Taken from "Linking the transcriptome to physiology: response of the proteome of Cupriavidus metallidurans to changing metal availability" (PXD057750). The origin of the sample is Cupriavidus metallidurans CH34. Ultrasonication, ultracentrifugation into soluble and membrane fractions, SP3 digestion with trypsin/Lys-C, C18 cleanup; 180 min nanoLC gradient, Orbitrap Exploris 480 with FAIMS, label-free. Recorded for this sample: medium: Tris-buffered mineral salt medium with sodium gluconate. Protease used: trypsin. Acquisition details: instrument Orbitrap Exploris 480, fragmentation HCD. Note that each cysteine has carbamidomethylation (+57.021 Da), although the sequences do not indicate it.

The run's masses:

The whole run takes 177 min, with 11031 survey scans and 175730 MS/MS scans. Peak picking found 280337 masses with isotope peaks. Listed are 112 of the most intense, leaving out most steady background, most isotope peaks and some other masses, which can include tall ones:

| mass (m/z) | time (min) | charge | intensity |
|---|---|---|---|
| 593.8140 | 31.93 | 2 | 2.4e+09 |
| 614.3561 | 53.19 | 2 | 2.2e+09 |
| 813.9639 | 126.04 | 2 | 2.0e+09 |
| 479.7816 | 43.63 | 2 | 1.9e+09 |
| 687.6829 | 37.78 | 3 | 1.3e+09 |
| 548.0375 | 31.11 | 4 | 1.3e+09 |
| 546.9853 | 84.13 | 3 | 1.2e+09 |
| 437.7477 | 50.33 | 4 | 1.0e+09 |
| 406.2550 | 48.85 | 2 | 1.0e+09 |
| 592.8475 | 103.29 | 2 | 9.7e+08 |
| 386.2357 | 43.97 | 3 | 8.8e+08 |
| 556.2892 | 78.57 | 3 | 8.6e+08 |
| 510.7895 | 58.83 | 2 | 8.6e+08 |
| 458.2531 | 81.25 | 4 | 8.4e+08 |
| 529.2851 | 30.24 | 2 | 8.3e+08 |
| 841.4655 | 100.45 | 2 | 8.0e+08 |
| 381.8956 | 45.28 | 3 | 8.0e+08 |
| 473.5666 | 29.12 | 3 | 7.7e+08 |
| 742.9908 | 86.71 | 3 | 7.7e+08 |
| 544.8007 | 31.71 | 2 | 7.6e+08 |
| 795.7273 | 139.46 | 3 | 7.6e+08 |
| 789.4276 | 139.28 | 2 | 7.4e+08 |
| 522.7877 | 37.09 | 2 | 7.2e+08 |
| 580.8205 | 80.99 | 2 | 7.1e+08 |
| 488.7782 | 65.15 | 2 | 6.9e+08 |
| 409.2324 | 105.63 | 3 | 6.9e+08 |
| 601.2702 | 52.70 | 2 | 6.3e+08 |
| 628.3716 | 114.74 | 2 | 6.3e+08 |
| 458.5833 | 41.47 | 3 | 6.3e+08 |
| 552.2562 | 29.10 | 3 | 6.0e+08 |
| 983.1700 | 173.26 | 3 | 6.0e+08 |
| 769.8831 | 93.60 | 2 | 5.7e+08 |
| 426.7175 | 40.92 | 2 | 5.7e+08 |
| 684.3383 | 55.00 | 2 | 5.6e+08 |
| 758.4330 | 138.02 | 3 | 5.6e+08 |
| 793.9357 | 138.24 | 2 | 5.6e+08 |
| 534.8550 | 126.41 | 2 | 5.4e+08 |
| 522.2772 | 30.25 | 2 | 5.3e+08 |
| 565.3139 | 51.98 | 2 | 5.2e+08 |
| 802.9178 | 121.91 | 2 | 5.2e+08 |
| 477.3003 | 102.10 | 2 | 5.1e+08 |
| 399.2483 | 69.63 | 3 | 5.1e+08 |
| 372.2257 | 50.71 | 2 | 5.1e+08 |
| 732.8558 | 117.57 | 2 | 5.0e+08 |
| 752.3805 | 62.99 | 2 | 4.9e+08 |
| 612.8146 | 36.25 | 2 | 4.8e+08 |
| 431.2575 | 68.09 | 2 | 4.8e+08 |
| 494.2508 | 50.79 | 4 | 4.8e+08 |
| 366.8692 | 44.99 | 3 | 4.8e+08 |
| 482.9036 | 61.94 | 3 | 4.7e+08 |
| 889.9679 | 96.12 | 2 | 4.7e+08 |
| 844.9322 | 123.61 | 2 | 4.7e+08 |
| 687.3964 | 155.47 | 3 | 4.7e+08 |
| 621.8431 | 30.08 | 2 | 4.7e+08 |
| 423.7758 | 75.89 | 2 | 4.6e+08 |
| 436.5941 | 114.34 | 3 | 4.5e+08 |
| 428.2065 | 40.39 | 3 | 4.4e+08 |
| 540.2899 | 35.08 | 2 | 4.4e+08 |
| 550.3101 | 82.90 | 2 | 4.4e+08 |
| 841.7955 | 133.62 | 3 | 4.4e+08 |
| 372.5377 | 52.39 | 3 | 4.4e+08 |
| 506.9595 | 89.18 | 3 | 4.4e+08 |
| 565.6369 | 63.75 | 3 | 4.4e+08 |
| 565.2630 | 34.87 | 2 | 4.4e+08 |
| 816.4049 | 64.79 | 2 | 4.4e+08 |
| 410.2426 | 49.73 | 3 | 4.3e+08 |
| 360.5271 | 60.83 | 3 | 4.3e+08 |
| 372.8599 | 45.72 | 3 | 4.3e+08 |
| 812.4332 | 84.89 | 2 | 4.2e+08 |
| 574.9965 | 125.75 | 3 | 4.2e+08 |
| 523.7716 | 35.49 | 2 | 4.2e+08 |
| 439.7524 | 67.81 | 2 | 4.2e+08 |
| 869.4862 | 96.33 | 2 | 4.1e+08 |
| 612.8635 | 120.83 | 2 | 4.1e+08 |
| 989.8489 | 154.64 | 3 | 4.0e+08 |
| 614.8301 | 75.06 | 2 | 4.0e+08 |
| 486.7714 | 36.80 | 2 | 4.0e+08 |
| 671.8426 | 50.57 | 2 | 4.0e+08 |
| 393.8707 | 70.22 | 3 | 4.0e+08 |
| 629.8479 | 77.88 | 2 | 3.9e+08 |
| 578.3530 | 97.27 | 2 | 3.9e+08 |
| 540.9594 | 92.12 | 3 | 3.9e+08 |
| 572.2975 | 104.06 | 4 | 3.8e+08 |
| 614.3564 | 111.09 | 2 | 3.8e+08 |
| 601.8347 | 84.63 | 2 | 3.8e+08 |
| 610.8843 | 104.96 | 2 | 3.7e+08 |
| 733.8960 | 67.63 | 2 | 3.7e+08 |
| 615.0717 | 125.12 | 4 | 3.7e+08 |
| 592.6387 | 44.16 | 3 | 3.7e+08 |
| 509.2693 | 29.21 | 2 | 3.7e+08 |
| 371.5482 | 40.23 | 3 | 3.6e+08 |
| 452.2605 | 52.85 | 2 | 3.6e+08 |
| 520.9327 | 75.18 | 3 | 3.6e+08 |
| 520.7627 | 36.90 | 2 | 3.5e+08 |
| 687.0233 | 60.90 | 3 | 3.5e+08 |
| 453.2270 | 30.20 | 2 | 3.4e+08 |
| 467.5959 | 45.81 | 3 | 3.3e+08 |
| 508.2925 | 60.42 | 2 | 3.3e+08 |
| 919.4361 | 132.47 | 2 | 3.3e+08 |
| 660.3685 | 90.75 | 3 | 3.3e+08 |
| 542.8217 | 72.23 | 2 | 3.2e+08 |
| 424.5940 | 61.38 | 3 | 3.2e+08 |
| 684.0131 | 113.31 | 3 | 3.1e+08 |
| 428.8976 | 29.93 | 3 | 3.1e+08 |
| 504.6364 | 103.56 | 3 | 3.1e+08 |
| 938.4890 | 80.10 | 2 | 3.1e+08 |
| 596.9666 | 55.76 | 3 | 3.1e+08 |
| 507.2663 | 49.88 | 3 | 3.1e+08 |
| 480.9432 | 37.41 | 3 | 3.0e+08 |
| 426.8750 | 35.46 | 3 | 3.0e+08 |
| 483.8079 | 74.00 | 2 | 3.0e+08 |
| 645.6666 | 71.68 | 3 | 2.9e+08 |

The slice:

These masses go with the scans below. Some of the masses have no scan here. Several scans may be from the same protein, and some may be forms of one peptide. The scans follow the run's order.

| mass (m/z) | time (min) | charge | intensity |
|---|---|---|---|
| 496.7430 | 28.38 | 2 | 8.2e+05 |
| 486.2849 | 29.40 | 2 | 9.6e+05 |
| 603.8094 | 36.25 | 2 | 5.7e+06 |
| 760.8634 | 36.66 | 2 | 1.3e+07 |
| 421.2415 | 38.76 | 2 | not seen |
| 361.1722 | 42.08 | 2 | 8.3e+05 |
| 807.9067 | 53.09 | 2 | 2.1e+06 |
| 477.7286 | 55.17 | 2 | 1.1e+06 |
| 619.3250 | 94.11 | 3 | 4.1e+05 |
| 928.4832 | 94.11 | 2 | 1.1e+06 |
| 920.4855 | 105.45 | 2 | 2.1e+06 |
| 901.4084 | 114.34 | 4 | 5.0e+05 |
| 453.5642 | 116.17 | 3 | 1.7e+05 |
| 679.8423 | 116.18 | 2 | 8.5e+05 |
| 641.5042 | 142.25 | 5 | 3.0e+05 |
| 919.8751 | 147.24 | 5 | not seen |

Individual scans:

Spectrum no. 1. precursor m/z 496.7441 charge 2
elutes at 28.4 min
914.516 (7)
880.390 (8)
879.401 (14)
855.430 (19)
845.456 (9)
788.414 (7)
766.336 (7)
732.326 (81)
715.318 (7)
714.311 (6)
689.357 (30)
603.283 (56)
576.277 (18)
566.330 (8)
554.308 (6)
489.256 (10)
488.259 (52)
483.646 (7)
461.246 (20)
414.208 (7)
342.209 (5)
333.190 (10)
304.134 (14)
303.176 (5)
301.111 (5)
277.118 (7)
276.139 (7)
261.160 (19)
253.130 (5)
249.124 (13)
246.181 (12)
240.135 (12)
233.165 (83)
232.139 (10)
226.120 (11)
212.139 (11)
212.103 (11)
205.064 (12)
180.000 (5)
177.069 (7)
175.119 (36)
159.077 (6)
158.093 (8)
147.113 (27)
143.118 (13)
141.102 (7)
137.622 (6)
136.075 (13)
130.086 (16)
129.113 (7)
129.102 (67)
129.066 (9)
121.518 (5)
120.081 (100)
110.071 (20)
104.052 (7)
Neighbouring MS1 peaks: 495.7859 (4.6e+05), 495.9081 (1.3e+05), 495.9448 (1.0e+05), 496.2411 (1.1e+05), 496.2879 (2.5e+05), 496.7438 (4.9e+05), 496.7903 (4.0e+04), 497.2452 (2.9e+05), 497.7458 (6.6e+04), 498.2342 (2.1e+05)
Marked peaks: 175.119 is y1, 461.246 is y4, 576.277 is y5, 689.357 is y6, 788.414 is y7, 845.456 is y8, 205.064 is b2, 304.134 is b3, 158.093 is y1-NH3, 240.135 is b3-CH4SO, 177.069 is a2, 276.139 is a3, 104.052 is Imm-M, 129.113 is Imm-R
Shortlist: {"M(ox)GVLDNATR": 0.99}

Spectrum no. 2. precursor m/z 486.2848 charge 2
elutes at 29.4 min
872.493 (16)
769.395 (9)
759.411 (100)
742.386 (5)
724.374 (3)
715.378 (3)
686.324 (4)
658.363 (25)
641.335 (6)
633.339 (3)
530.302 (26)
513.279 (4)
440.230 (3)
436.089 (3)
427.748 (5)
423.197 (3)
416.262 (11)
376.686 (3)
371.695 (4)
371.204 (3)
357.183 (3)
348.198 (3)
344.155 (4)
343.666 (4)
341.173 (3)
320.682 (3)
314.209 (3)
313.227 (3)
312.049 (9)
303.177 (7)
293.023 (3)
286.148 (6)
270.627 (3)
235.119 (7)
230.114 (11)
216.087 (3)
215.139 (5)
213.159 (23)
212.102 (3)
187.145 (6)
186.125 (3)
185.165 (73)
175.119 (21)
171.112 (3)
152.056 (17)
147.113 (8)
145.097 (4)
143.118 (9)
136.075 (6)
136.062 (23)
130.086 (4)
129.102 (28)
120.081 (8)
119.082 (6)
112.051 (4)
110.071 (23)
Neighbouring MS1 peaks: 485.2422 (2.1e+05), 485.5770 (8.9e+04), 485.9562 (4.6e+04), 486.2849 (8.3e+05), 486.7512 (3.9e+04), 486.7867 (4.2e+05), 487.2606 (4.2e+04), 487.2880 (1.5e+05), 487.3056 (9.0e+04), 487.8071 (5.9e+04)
Marked peaks: 175.119 is y1, 303.177 is y2, 416.262 is y3, 530.302 is y4, 658.363 is y5, 759.411 is y6, 872.493 is y7, 213.159 is b2, 314.209 is b3, 286.148 is y2-NH3, 513.279 is y4-NH3, 641.335 is y5-NH3, 742.386 is y6-NH3, 371.204 is y6-H2O 2+, 371.695 is y6-NH3 2+, 427.748 is y7-H2O 2+, 185.165 is a2, 187.145 is LT-CO internal, 212.102 is TQ-H2O internal, 215.139 is LT internal, 230.114 is TQ internal, 344.155 is TQN internal
Shortlist: {"VLTQNLQR": 0.99}

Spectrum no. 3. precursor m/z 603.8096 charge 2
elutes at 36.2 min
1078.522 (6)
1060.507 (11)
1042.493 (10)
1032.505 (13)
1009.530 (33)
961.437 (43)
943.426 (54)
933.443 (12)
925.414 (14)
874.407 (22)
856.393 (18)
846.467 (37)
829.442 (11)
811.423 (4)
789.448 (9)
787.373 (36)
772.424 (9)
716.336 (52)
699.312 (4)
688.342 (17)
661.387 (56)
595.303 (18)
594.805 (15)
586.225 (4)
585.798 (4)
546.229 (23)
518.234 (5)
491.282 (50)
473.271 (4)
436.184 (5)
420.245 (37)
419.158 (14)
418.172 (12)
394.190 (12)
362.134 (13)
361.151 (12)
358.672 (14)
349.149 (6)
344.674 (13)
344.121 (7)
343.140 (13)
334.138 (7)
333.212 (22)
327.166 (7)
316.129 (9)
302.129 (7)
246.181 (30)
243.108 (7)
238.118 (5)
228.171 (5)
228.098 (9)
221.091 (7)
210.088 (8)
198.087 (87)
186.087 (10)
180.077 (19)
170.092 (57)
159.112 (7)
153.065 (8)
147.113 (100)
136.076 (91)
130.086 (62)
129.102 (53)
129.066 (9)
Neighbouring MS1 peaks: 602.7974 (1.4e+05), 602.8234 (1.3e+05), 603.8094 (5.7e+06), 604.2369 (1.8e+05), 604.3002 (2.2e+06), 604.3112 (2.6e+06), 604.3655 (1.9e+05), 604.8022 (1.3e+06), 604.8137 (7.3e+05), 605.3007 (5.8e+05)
Marked peaks: no assignments
Shortlist: none found

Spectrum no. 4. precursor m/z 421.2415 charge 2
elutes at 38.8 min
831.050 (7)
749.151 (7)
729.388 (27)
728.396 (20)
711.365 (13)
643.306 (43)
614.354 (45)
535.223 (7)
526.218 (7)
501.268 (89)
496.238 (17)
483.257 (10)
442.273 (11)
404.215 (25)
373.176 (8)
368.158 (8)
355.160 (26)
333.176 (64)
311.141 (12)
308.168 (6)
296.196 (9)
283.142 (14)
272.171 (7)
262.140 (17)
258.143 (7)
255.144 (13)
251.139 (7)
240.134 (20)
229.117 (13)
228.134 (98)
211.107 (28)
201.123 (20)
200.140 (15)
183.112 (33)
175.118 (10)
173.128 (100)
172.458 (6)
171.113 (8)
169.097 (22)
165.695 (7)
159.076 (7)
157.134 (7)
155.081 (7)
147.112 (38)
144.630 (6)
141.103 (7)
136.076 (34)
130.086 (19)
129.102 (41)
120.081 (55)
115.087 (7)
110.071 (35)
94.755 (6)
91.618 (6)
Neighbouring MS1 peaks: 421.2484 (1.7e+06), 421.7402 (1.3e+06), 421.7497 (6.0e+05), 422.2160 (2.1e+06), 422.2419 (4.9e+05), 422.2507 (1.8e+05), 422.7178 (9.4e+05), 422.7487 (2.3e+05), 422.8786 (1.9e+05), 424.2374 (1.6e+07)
Marked peaks: 147.112 is y1, 262.140 is y2, 333.176 is y3, 404.215 is y4, 501.268 is y5, 251.139 is y5 2+, 614.354 is y6, 728.396 is y7, 228.134 is b2, 129.102 is y1-H2O, 130.086 is y1-NH3, 483.257 is y5-H2O, 711.365 is y7-NH3, 211.107 is b2-NH3, 200.140 is a2, 141.103 is PA-CO internal, 169.097 is PA internal, 240.134 is PAA internal, 355.160 is PAAD internal
Shortlist: {"LNLPAADK": 0.99}

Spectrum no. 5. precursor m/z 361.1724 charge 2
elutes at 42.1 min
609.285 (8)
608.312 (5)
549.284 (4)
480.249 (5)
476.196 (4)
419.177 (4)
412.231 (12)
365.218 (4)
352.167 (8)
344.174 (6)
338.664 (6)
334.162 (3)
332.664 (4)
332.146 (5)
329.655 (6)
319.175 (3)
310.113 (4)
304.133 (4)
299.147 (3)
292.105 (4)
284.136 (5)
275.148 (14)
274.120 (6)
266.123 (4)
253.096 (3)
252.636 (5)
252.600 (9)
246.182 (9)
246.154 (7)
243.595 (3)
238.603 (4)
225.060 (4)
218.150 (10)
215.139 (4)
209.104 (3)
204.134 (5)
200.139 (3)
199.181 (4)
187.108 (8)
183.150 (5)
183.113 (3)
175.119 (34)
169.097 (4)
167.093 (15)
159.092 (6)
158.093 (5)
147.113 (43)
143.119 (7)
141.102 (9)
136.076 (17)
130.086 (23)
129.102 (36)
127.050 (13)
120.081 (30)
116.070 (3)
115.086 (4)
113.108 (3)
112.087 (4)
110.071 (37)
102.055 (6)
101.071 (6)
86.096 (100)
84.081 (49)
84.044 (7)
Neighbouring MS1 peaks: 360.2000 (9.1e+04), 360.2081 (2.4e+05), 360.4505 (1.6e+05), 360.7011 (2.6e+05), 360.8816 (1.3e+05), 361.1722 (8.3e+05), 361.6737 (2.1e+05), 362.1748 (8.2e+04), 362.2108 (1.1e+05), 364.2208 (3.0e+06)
Marked peaks: no assignments
Shortlist: none found

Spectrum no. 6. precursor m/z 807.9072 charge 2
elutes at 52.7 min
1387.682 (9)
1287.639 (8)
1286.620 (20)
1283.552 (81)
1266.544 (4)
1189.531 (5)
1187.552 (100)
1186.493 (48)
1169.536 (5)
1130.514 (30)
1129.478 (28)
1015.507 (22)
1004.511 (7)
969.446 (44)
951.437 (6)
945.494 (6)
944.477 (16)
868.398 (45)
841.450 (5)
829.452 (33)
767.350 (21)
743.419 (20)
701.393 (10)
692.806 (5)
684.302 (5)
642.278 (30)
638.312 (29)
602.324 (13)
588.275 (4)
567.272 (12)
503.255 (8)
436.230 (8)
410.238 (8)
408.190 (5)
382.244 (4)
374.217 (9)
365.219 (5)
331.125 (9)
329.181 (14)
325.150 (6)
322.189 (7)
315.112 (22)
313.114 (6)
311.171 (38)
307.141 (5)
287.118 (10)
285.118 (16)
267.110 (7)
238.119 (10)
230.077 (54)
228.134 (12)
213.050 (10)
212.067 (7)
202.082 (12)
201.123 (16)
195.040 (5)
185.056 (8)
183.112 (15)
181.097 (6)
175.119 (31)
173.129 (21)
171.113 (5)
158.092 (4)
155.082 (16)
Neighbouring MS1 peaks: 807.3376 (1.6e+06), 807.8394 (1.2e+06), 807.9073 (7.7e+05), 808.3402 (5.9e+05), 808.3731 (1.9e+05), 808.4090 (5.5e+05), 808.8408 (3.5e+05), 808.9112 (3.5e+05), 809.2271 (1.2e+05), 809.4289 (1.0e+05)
Marked peaks: 175.119 is y1, 374.217 is y3, 503.255 is y4, 602.324 is y5, 701.393 is y6, 829.452 is y8, 944.477 is y9, 1015.507 is y10, 1187.552 is y12, 1286.620 is y13, 1387.682 is y14, 228.134 is b3, 329.181 is b4, 158.092 is y1-NH3, 311.171 is b4-H2O, 410.238 is b5-H2O
Shortlist: {"GAVTVGDADGAVVEAQR": 0.99}
Likely interfering peptide: DNTPGCTTEAMNFR, charge 2, m/z 807.34; its peaks: 230.077 is b2, 322.189 is y2, 331.125 is b3, 436.230 is y3, 567.272 is y4, 767.350 is y6, 868.398 is y7, 969.446 is y8, 1129.478 is y9, 1186.493 is y10, 1283.552 is y11

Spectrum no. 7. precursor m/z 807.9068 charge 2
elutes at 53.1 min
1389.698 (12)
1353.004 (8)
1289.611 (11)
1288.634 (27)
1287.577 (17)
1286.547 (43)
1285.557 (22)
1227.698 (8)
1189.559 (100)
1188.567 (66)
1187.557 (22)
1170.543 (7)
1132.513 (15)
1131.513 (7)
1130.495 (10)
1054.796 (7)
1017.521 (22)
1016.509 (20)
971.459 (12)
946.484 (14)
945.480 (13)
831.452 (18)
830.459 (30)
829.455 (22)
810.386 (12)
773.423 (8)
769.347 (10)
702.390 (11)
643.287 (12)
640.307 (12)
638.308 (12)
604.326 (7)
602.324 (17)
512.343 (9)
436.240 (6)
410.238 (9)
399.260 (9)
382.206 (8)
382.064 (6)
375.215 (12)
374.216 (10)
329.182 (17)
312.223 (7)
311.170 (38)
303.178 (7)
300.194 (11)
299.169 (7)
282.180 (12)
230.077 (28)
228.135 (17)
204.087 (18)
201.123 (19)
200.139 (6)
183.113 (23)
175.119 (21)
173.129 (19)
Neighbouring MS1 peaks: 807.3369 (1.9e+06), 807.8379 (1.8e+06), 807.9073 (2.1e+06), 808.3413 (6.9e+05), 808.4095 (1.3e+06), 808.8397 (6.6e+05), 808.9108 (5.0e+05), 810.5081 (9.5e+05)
Same precursor as scan 6 and at about the same time. Recurring here: that scan's b3, b4, y1, y3, y5, y8 and y12.
Marked peaks: 175.119 is y1, 303.178 is y2, 374.216 is y3, 602.324 is y5, 829.455 is y8, 1187.557 is y12, 228.135 is b3, 329.182 is b4, 1170.543 is y12-NH3, 311.170 is b4-H2O, 410.238 is b5-H2O, 200.139 is a3, 282.180 is VTV-H2O internal, 300.194 is VTV internal
Shortlist: {"GAVTVGDADGAVVEAQR": 0.99}

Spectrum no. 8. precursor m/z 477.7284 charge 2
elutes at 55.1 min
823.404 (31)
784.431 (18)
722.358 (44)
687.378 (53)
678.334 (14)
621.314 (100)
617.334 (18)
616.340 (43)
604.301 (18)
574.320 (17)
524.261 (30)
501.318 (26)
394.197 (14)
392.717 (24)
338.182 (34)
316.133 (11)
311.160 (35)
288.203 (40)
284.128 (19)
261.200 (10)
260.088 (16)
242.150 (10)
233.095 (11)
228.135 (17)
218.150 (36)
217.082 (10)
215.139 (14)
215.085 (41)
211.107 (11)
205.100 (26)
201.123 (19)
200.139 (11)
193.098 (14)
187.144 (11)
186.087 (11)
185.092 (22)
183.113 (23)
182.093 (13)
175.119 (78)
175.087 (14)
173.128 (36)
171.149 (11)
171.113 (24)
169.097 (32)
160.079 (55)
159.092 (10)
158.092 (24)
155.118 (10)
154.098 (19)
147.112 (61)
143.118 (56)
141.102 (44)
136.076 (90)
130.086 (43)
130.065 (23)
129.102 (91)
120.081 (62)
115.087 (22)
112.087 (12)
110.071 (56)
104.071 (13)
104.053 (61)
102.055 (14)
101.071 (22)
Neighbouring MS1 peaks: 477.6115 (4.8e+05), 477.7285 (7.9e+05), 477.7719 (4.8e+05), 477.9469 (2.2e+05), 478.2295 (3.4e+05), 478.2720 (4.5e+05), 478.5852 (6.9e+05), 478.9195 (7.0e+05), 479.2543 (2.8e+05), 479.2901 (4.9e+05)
Marked peaks: 175.119 is y1, 338.182 is y2, 524.261 is y3, 621.314 is y4, 311.160 is y4 2+, 722.358 is y5, 823.404 is y6, 233.095 is b2, 158.092 is y1-NH3, 215.085 is b2-H2O, 316.133 is b3-H2O, 205.100 is a2, 104.053 is Imm-M, 112.087 is Imm-R-NH3, 136.076 is Imm-Y, 159.092 is Imm-W
Shortlist: {"MTTPWYR": 0.99}

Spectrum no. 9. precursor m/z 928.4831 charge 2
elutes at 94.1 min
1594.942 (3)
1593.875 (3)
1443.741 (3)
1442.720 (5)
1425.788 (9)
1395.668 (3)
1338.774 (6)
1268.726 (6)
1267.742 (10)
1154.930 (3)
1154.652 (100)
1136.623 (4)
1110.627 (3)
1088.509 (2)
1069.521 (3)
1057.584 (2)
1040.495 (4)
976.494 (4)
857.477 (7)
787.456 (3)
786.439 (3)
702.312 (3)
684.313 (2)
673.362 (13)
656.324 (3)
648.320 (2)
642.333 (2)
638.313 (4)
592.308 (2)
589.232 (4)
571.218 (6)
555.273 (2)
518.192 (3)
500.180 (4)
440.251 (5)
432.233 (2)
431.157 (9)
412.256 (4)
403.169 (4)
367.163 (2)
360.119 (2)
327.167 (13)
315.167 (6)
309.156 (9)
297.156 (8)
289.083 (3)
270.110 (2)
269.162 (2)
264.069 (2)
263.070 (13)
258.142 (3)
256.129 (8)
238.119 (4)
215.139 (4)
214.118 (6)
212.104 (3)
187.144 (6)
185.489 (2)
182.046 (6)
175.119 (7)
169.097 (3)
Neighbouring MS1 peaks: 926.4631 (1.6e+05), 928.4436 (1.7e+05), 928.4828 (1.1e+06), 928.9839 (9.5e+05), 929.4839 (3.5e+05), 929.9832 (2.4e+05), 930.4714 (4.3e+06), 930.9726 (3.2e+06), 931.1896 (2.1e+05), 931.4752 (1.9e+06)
Marked peaks: 175.119 is y1, 673.362 is y7, 786.439 is y8, 857.477 is y9, 1057.584 is y11, 1154.652 is y12, 1267.742 is y13, 1338.774 is y14, 1425.788 is y15, 1593.875 is y17, 263.070 is b2, 360.119 is b3, 431.157 is b4, 518.192 is b5, 589.232 is b6, 702.312 is b7, 656.324 is y7-NH3, 1136.623 is y12-H2O, 367.163 is b4-CH4SO, 500.180 is b5-H2O, 571.218 is b6-H2O, 638.313 is b7-CH4SO, 684.313 is b7-H2O, 169.097 is PA internal, 238.119 is PAS-H2O internal, 256.129 is PAS internal, 315.167 is GGTV internal, 327.167 is PASA internal, 440.251 is PASAI internal
Shortlist: {"DM(ox)PASAIPTVALPSGGTVR": 0.99}

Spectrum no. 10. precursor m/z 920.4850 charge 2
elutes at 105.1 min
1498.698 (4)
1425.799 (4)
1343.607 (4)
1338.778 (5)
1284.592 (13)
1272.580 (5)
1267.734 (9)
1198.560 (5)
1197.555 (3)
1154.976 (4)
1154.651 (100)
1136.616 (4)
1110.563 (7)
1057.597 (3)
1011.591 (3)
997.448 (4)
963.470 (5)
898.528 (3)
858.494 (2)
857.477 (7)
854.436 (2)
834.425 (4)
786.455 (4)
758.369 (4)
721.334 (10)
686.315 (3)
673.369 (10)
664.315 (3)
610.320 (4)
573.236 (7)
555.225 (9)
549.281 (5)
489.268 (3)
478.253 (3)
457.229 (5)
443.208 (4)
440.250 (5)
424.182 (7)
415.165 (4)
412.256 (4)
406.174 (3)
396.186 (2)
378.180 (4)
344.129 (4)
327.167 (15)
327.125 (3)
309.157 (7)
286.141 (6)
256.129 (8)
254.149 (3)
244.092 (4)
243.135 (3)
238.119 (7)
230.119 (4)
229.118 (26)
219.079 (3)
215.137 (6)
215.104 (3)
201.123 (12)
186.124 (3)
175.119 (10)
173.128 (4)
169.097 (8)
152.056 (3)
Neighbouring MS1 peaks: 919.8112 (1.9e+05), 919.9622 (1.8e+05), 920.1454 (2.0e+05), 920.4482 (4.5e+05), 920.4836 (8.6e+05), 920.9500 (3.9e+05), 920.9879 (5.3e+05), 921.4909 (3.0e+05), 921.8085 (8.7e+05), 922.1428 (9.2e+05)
Against scan 9, the neutral mass is about 16.00 Da lighter. Recurring here: that scan's y7, y8, y9, y11, y12, y13, y14 and y15. Moved by the same mass: scan 9's b3 to 344.129, b4 to 415.165, b6 to 573.236, b7 to 686.315.
Marked peaks: 175.119 is y1, 489.268 is y5, 673.369 is y7, 786.455 is y8, 857.477 is y9, 1057.597 is y11, 1154.651 is y12, 1267.734 is y13, 1338.778 is y14, 1425.799 is y15, 344.129 is b3, 415.165 is b4, 573.236 is b6, 686.315 is b7, 555.225 is b6-H2O, 219.079 is a2, 169.097 is PA internal, 173.128 is TV-CO internal, 201.123 is TV internal, 238.119 is PAS-H2O internal, 256.129 is PAS internal, 327.167 is PASA internal, 440.250 is PASAI internal
Shortlist: {"DMPASAIPTVALPSGGTVR": 0.99}
Likely interfering peptide: VEIDVSSFEIGDAETTK, charge 2, m/z 920.45; its peaks: 229.118 is b2, 457.229 is b4, 478.253 is y4, 664.315 is y6, 721.334 is y7, 834.425 is y8, 963.470 is y9, 1284.592 is y12, 1498.698 is y14

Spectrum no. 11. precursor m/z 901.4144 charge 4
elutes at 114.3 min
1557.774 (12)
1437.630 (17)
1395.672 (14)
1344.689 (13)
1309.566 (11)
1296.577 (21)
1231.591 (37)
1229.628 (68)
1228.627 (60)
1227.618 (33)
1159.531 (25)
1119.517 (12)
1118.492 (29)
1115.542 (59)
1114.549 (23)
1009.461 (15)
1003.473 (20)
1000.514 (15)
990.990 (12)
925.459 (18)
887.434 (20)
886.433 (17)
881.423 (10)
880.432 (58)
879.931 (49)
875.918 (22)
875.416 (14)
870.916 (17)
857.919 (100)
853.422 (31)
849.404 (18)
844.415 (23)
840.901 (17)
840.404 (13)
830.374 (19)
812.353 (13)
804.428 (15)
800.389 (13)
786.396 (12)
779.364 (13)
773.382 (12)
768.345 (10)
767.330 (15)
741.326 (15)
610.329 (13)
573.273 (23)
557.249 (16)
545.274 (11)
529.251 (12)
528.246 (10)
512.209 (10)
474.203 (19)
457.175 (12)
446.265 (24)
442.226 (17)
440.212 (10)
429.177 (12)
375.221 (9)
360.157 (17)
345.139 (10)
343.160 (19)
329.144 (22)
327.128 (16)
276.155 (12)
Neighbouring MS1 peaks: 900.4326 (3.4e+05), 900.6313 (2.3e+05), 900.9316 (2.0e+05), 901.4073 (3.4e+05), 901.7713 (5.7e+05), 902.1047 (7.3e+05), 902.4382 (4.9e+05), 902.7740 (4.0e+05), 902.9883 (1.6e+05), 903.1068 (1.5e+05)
Marked peaks: 830.374 is y7, 1159.531 is y10, 1296.577 is y11, 1395.672 is y12, 840.404 is y16 2+, 875.918 is y17 2+, 925.459 is y18 2+, 990.990 is y19 2+, 767.330 is b8, 880.432 is b9, 1009.461 is b10, 812.353 is y7-H2O, 1231.591 is y24-H2O 2+, 840.901 is y16 2+ 13C
Shortlist: {"DSAGHEGLLENGGAQWMVAGAGVVHSELPEQEDGR": 0.90}
Likely interfering peptide: MLDNVIDINYYAVEK, charge 2, m/z 900.45; its peaks: 276.155 is y2, 360.157 is b3, 446.265 is y4, 474.203 is b4, 573.273 is b5, 886.433 is y7, 1114.549 is y9

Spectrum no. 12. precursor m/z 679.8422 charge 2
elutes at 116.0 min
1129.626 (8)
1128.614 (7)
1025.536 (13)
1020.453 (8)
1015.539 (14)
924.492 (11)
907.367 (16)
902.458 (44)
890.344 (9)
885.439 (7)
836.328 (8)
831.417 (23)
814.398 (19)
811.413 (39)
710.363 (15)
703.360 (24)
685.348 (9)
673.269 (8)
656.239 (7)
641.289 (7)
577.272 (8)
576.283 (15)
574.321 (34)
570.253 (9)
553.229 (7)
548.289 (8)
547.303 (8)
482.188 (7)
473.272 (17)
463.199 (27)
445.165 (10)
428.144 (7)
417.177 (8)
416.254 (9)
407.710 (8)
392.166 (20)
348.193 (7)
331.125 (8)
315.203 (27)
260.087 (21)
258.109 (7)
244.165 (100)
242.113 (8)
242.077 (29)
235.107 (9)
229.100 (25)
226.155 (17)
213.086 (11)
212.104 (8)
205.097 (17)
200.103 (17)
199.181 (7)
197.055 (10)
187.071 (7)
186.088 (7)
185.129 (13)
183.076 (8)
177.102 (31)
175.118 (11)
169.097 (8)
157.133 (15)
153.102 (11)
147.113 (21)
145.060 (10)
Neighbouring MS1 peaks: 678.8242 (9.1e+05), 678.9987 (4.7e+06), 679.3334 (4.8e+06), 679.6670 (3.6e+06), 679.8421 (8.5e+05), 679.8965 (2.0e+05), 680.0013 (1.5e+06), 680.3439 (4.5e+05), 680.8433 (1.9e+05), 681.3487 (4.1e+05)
Marked peaks: 175.118 is y1, 416.254 is y4, 547.303 is y5, 710.363 is y6, 811.413 is y7, 924.492 is y8, 1025.536 is y9, 205.097 is b2, 417.177 is b4-H2O, 177.102 is a2
Shortlist: {"GFETITYMLAGR": 0.99}
Likely interfering peptide: GSDANPMYALLAQETGTAPK, charge 3, m/z 679.00; its peaks: 145.060 is b2, 147.113 is y1, 244.165 is y2, 260.087 is b3, 315.203 is y3, 331.125 is b4, 445.165 is b5, 473.272 is y5, 574.321 is y6, 703.360 is y7, 831.417 is y8, 902.458 is y9, 1015.539 is y10, 1128.614 is y11

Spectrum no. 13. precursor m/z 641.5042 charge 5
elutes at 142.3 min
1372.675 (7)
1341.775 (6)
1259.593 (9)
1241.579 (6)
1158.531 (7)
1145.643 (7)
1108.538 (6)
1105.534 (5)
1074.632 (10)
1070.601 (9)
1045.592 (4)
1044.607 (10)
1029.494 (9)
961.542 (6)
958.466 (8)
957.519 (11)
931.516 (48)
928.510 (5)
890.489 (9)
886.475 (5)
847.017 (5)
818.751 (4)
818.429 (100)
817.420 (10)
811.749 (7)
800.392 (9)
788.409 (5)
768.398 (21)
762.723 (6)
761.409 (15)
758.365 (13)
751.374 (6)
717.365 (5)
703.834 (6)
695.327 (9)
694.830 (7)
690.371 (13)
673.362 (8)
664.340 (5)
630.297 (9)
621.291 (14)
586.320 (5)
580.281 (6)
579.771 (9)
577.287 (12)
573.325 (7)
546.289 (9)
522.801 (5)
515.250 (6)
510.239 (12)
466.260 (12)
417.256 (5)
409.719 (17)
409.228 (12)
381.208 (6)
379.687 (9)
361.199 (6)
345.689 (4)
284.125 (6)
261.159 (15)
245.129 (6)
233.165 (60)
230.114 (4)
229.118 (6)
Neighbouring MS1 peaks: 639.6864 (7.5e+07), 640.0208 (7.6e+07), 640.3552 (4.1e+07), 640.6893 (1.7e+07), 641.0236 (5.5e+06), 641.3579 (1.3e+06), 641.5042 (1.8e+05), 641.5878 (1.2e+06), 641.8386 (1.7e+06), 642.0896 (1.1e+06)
Marked peaks: 409.228 is y3, 546.289 is y4, 758.365 is y6, 379.687 is y6 2+, 510.239 is y9 2+, 229.118 is b2, 586.320 is b5, 717.365 is b6
Shortlist: {"LDPFLMLDAFGTDNKDDYIGGFPDHPHR": 0.90}
Likely interfering peptide: LFGTQDRLESAAETLLGALCNKR, charge 4, m/z 641.59; its peaks: 261.159 is b2, 417.256 is y3, 577.287 is y4, 690.371 is y5, 761.409 is y6, 818.429 is y7, 931.516 is y8, 1145.643 is y10

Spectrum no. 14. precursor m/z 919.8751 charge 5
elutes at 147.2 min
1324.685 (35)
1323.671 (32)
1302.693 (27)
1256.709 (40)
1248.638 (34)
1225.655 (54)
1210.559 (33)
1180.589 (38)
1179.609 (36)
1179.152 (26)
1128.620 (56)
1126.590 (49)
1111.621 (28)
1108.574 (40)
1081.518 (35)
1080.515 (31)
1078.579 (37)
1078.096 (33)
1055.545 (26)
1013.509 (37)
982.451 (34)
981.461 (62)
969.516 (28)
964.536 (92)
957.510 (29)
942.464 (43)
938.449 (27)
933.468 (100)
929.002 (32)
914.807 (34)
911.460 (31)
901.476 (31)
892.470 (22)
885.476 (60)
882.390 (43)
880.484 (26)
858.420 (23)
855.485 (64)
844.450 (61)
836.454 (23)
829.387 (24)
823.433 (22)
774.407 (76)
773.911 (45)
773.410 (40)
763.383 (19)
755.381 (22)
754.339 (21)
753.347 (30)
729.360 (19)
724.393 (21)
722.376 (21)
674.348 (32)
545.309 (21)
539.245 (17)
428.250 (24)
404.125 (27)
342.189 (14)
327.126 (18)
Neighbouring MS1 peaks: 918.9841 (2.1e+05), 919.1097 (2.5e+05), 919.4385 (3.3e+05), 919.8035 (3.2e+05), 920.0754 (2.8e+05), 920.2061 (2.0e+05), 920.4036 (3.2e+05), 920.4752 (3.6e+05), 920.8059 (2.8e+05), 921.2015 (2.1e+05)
Marked peaks: no assignments
Shortlist: no peptide assigned

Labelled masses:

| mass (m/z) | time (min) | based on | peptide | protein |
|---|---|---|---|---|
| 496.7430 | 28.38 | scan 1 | M(ox)GVLDNATR | Pirin-related protein (Q1LQ92) |
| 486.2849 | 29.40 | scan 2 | VLTQNLQR | Pirin-related protein (Q1LQ92) |
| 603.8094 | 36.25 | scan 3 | unassigned | - |
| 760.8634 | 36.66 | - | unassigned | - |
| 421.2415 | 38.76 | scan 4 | LNLPAADK | Pirin-related protein (Q1LQ92) |
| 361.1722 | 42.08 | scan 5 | unassigned | - |
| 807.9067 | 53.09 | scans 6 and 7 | GAVTVGDADGAVVEAQR | Pirin-related protein (Q1LQ92) |
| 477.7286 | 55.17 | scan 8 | MTTPWYR | Pirin-related protein (Q1LQ92) |
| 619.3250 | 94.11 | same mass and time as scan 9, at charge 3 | DM(ox)PASAIPTVALPSGGTVR | Pirin-related protein (Q1LQ92) |
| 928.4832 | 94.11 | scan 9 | DM(ox)PASAIPTVALPSGGTVR | Pirin-related protein (Q1LQ92) |
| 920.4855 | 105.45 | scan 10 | DMPASAIPTVALPSGGTVR | Pirin-related protein (Q1LQ92) |
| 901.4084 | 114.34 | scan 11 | DSAGHEGLLENGGAQWMVAGAGVVHSELPEQEDGR | Pirin-related protein (Q1LQ92) |
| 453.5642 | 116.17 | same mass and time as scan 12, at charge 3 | GFETITYMLAGR | Pirin-related protein (Q1LQ92) |
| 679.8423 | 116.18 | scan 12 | GFETITYMLAGR | Pirin-related protein (Q1LQ92) |
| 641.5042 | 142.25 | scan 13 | LDPFLMLDAFGTDNKDDYIGGFPDHPHR | Pirin-related protein (Q1LQ92) |
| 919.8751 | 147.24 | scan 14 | unassigned | - |

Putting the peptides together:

- Scans 1, 2, 4, 6, 7, 8, 9, 10, 11, 12 and 13: 9 peptides of Pirin-related protein (Rmet_0798, Q1LQ92). These scans cover residues 43-50, 52-91, 96-130, 138-171 and 221-246 of its 307 residues.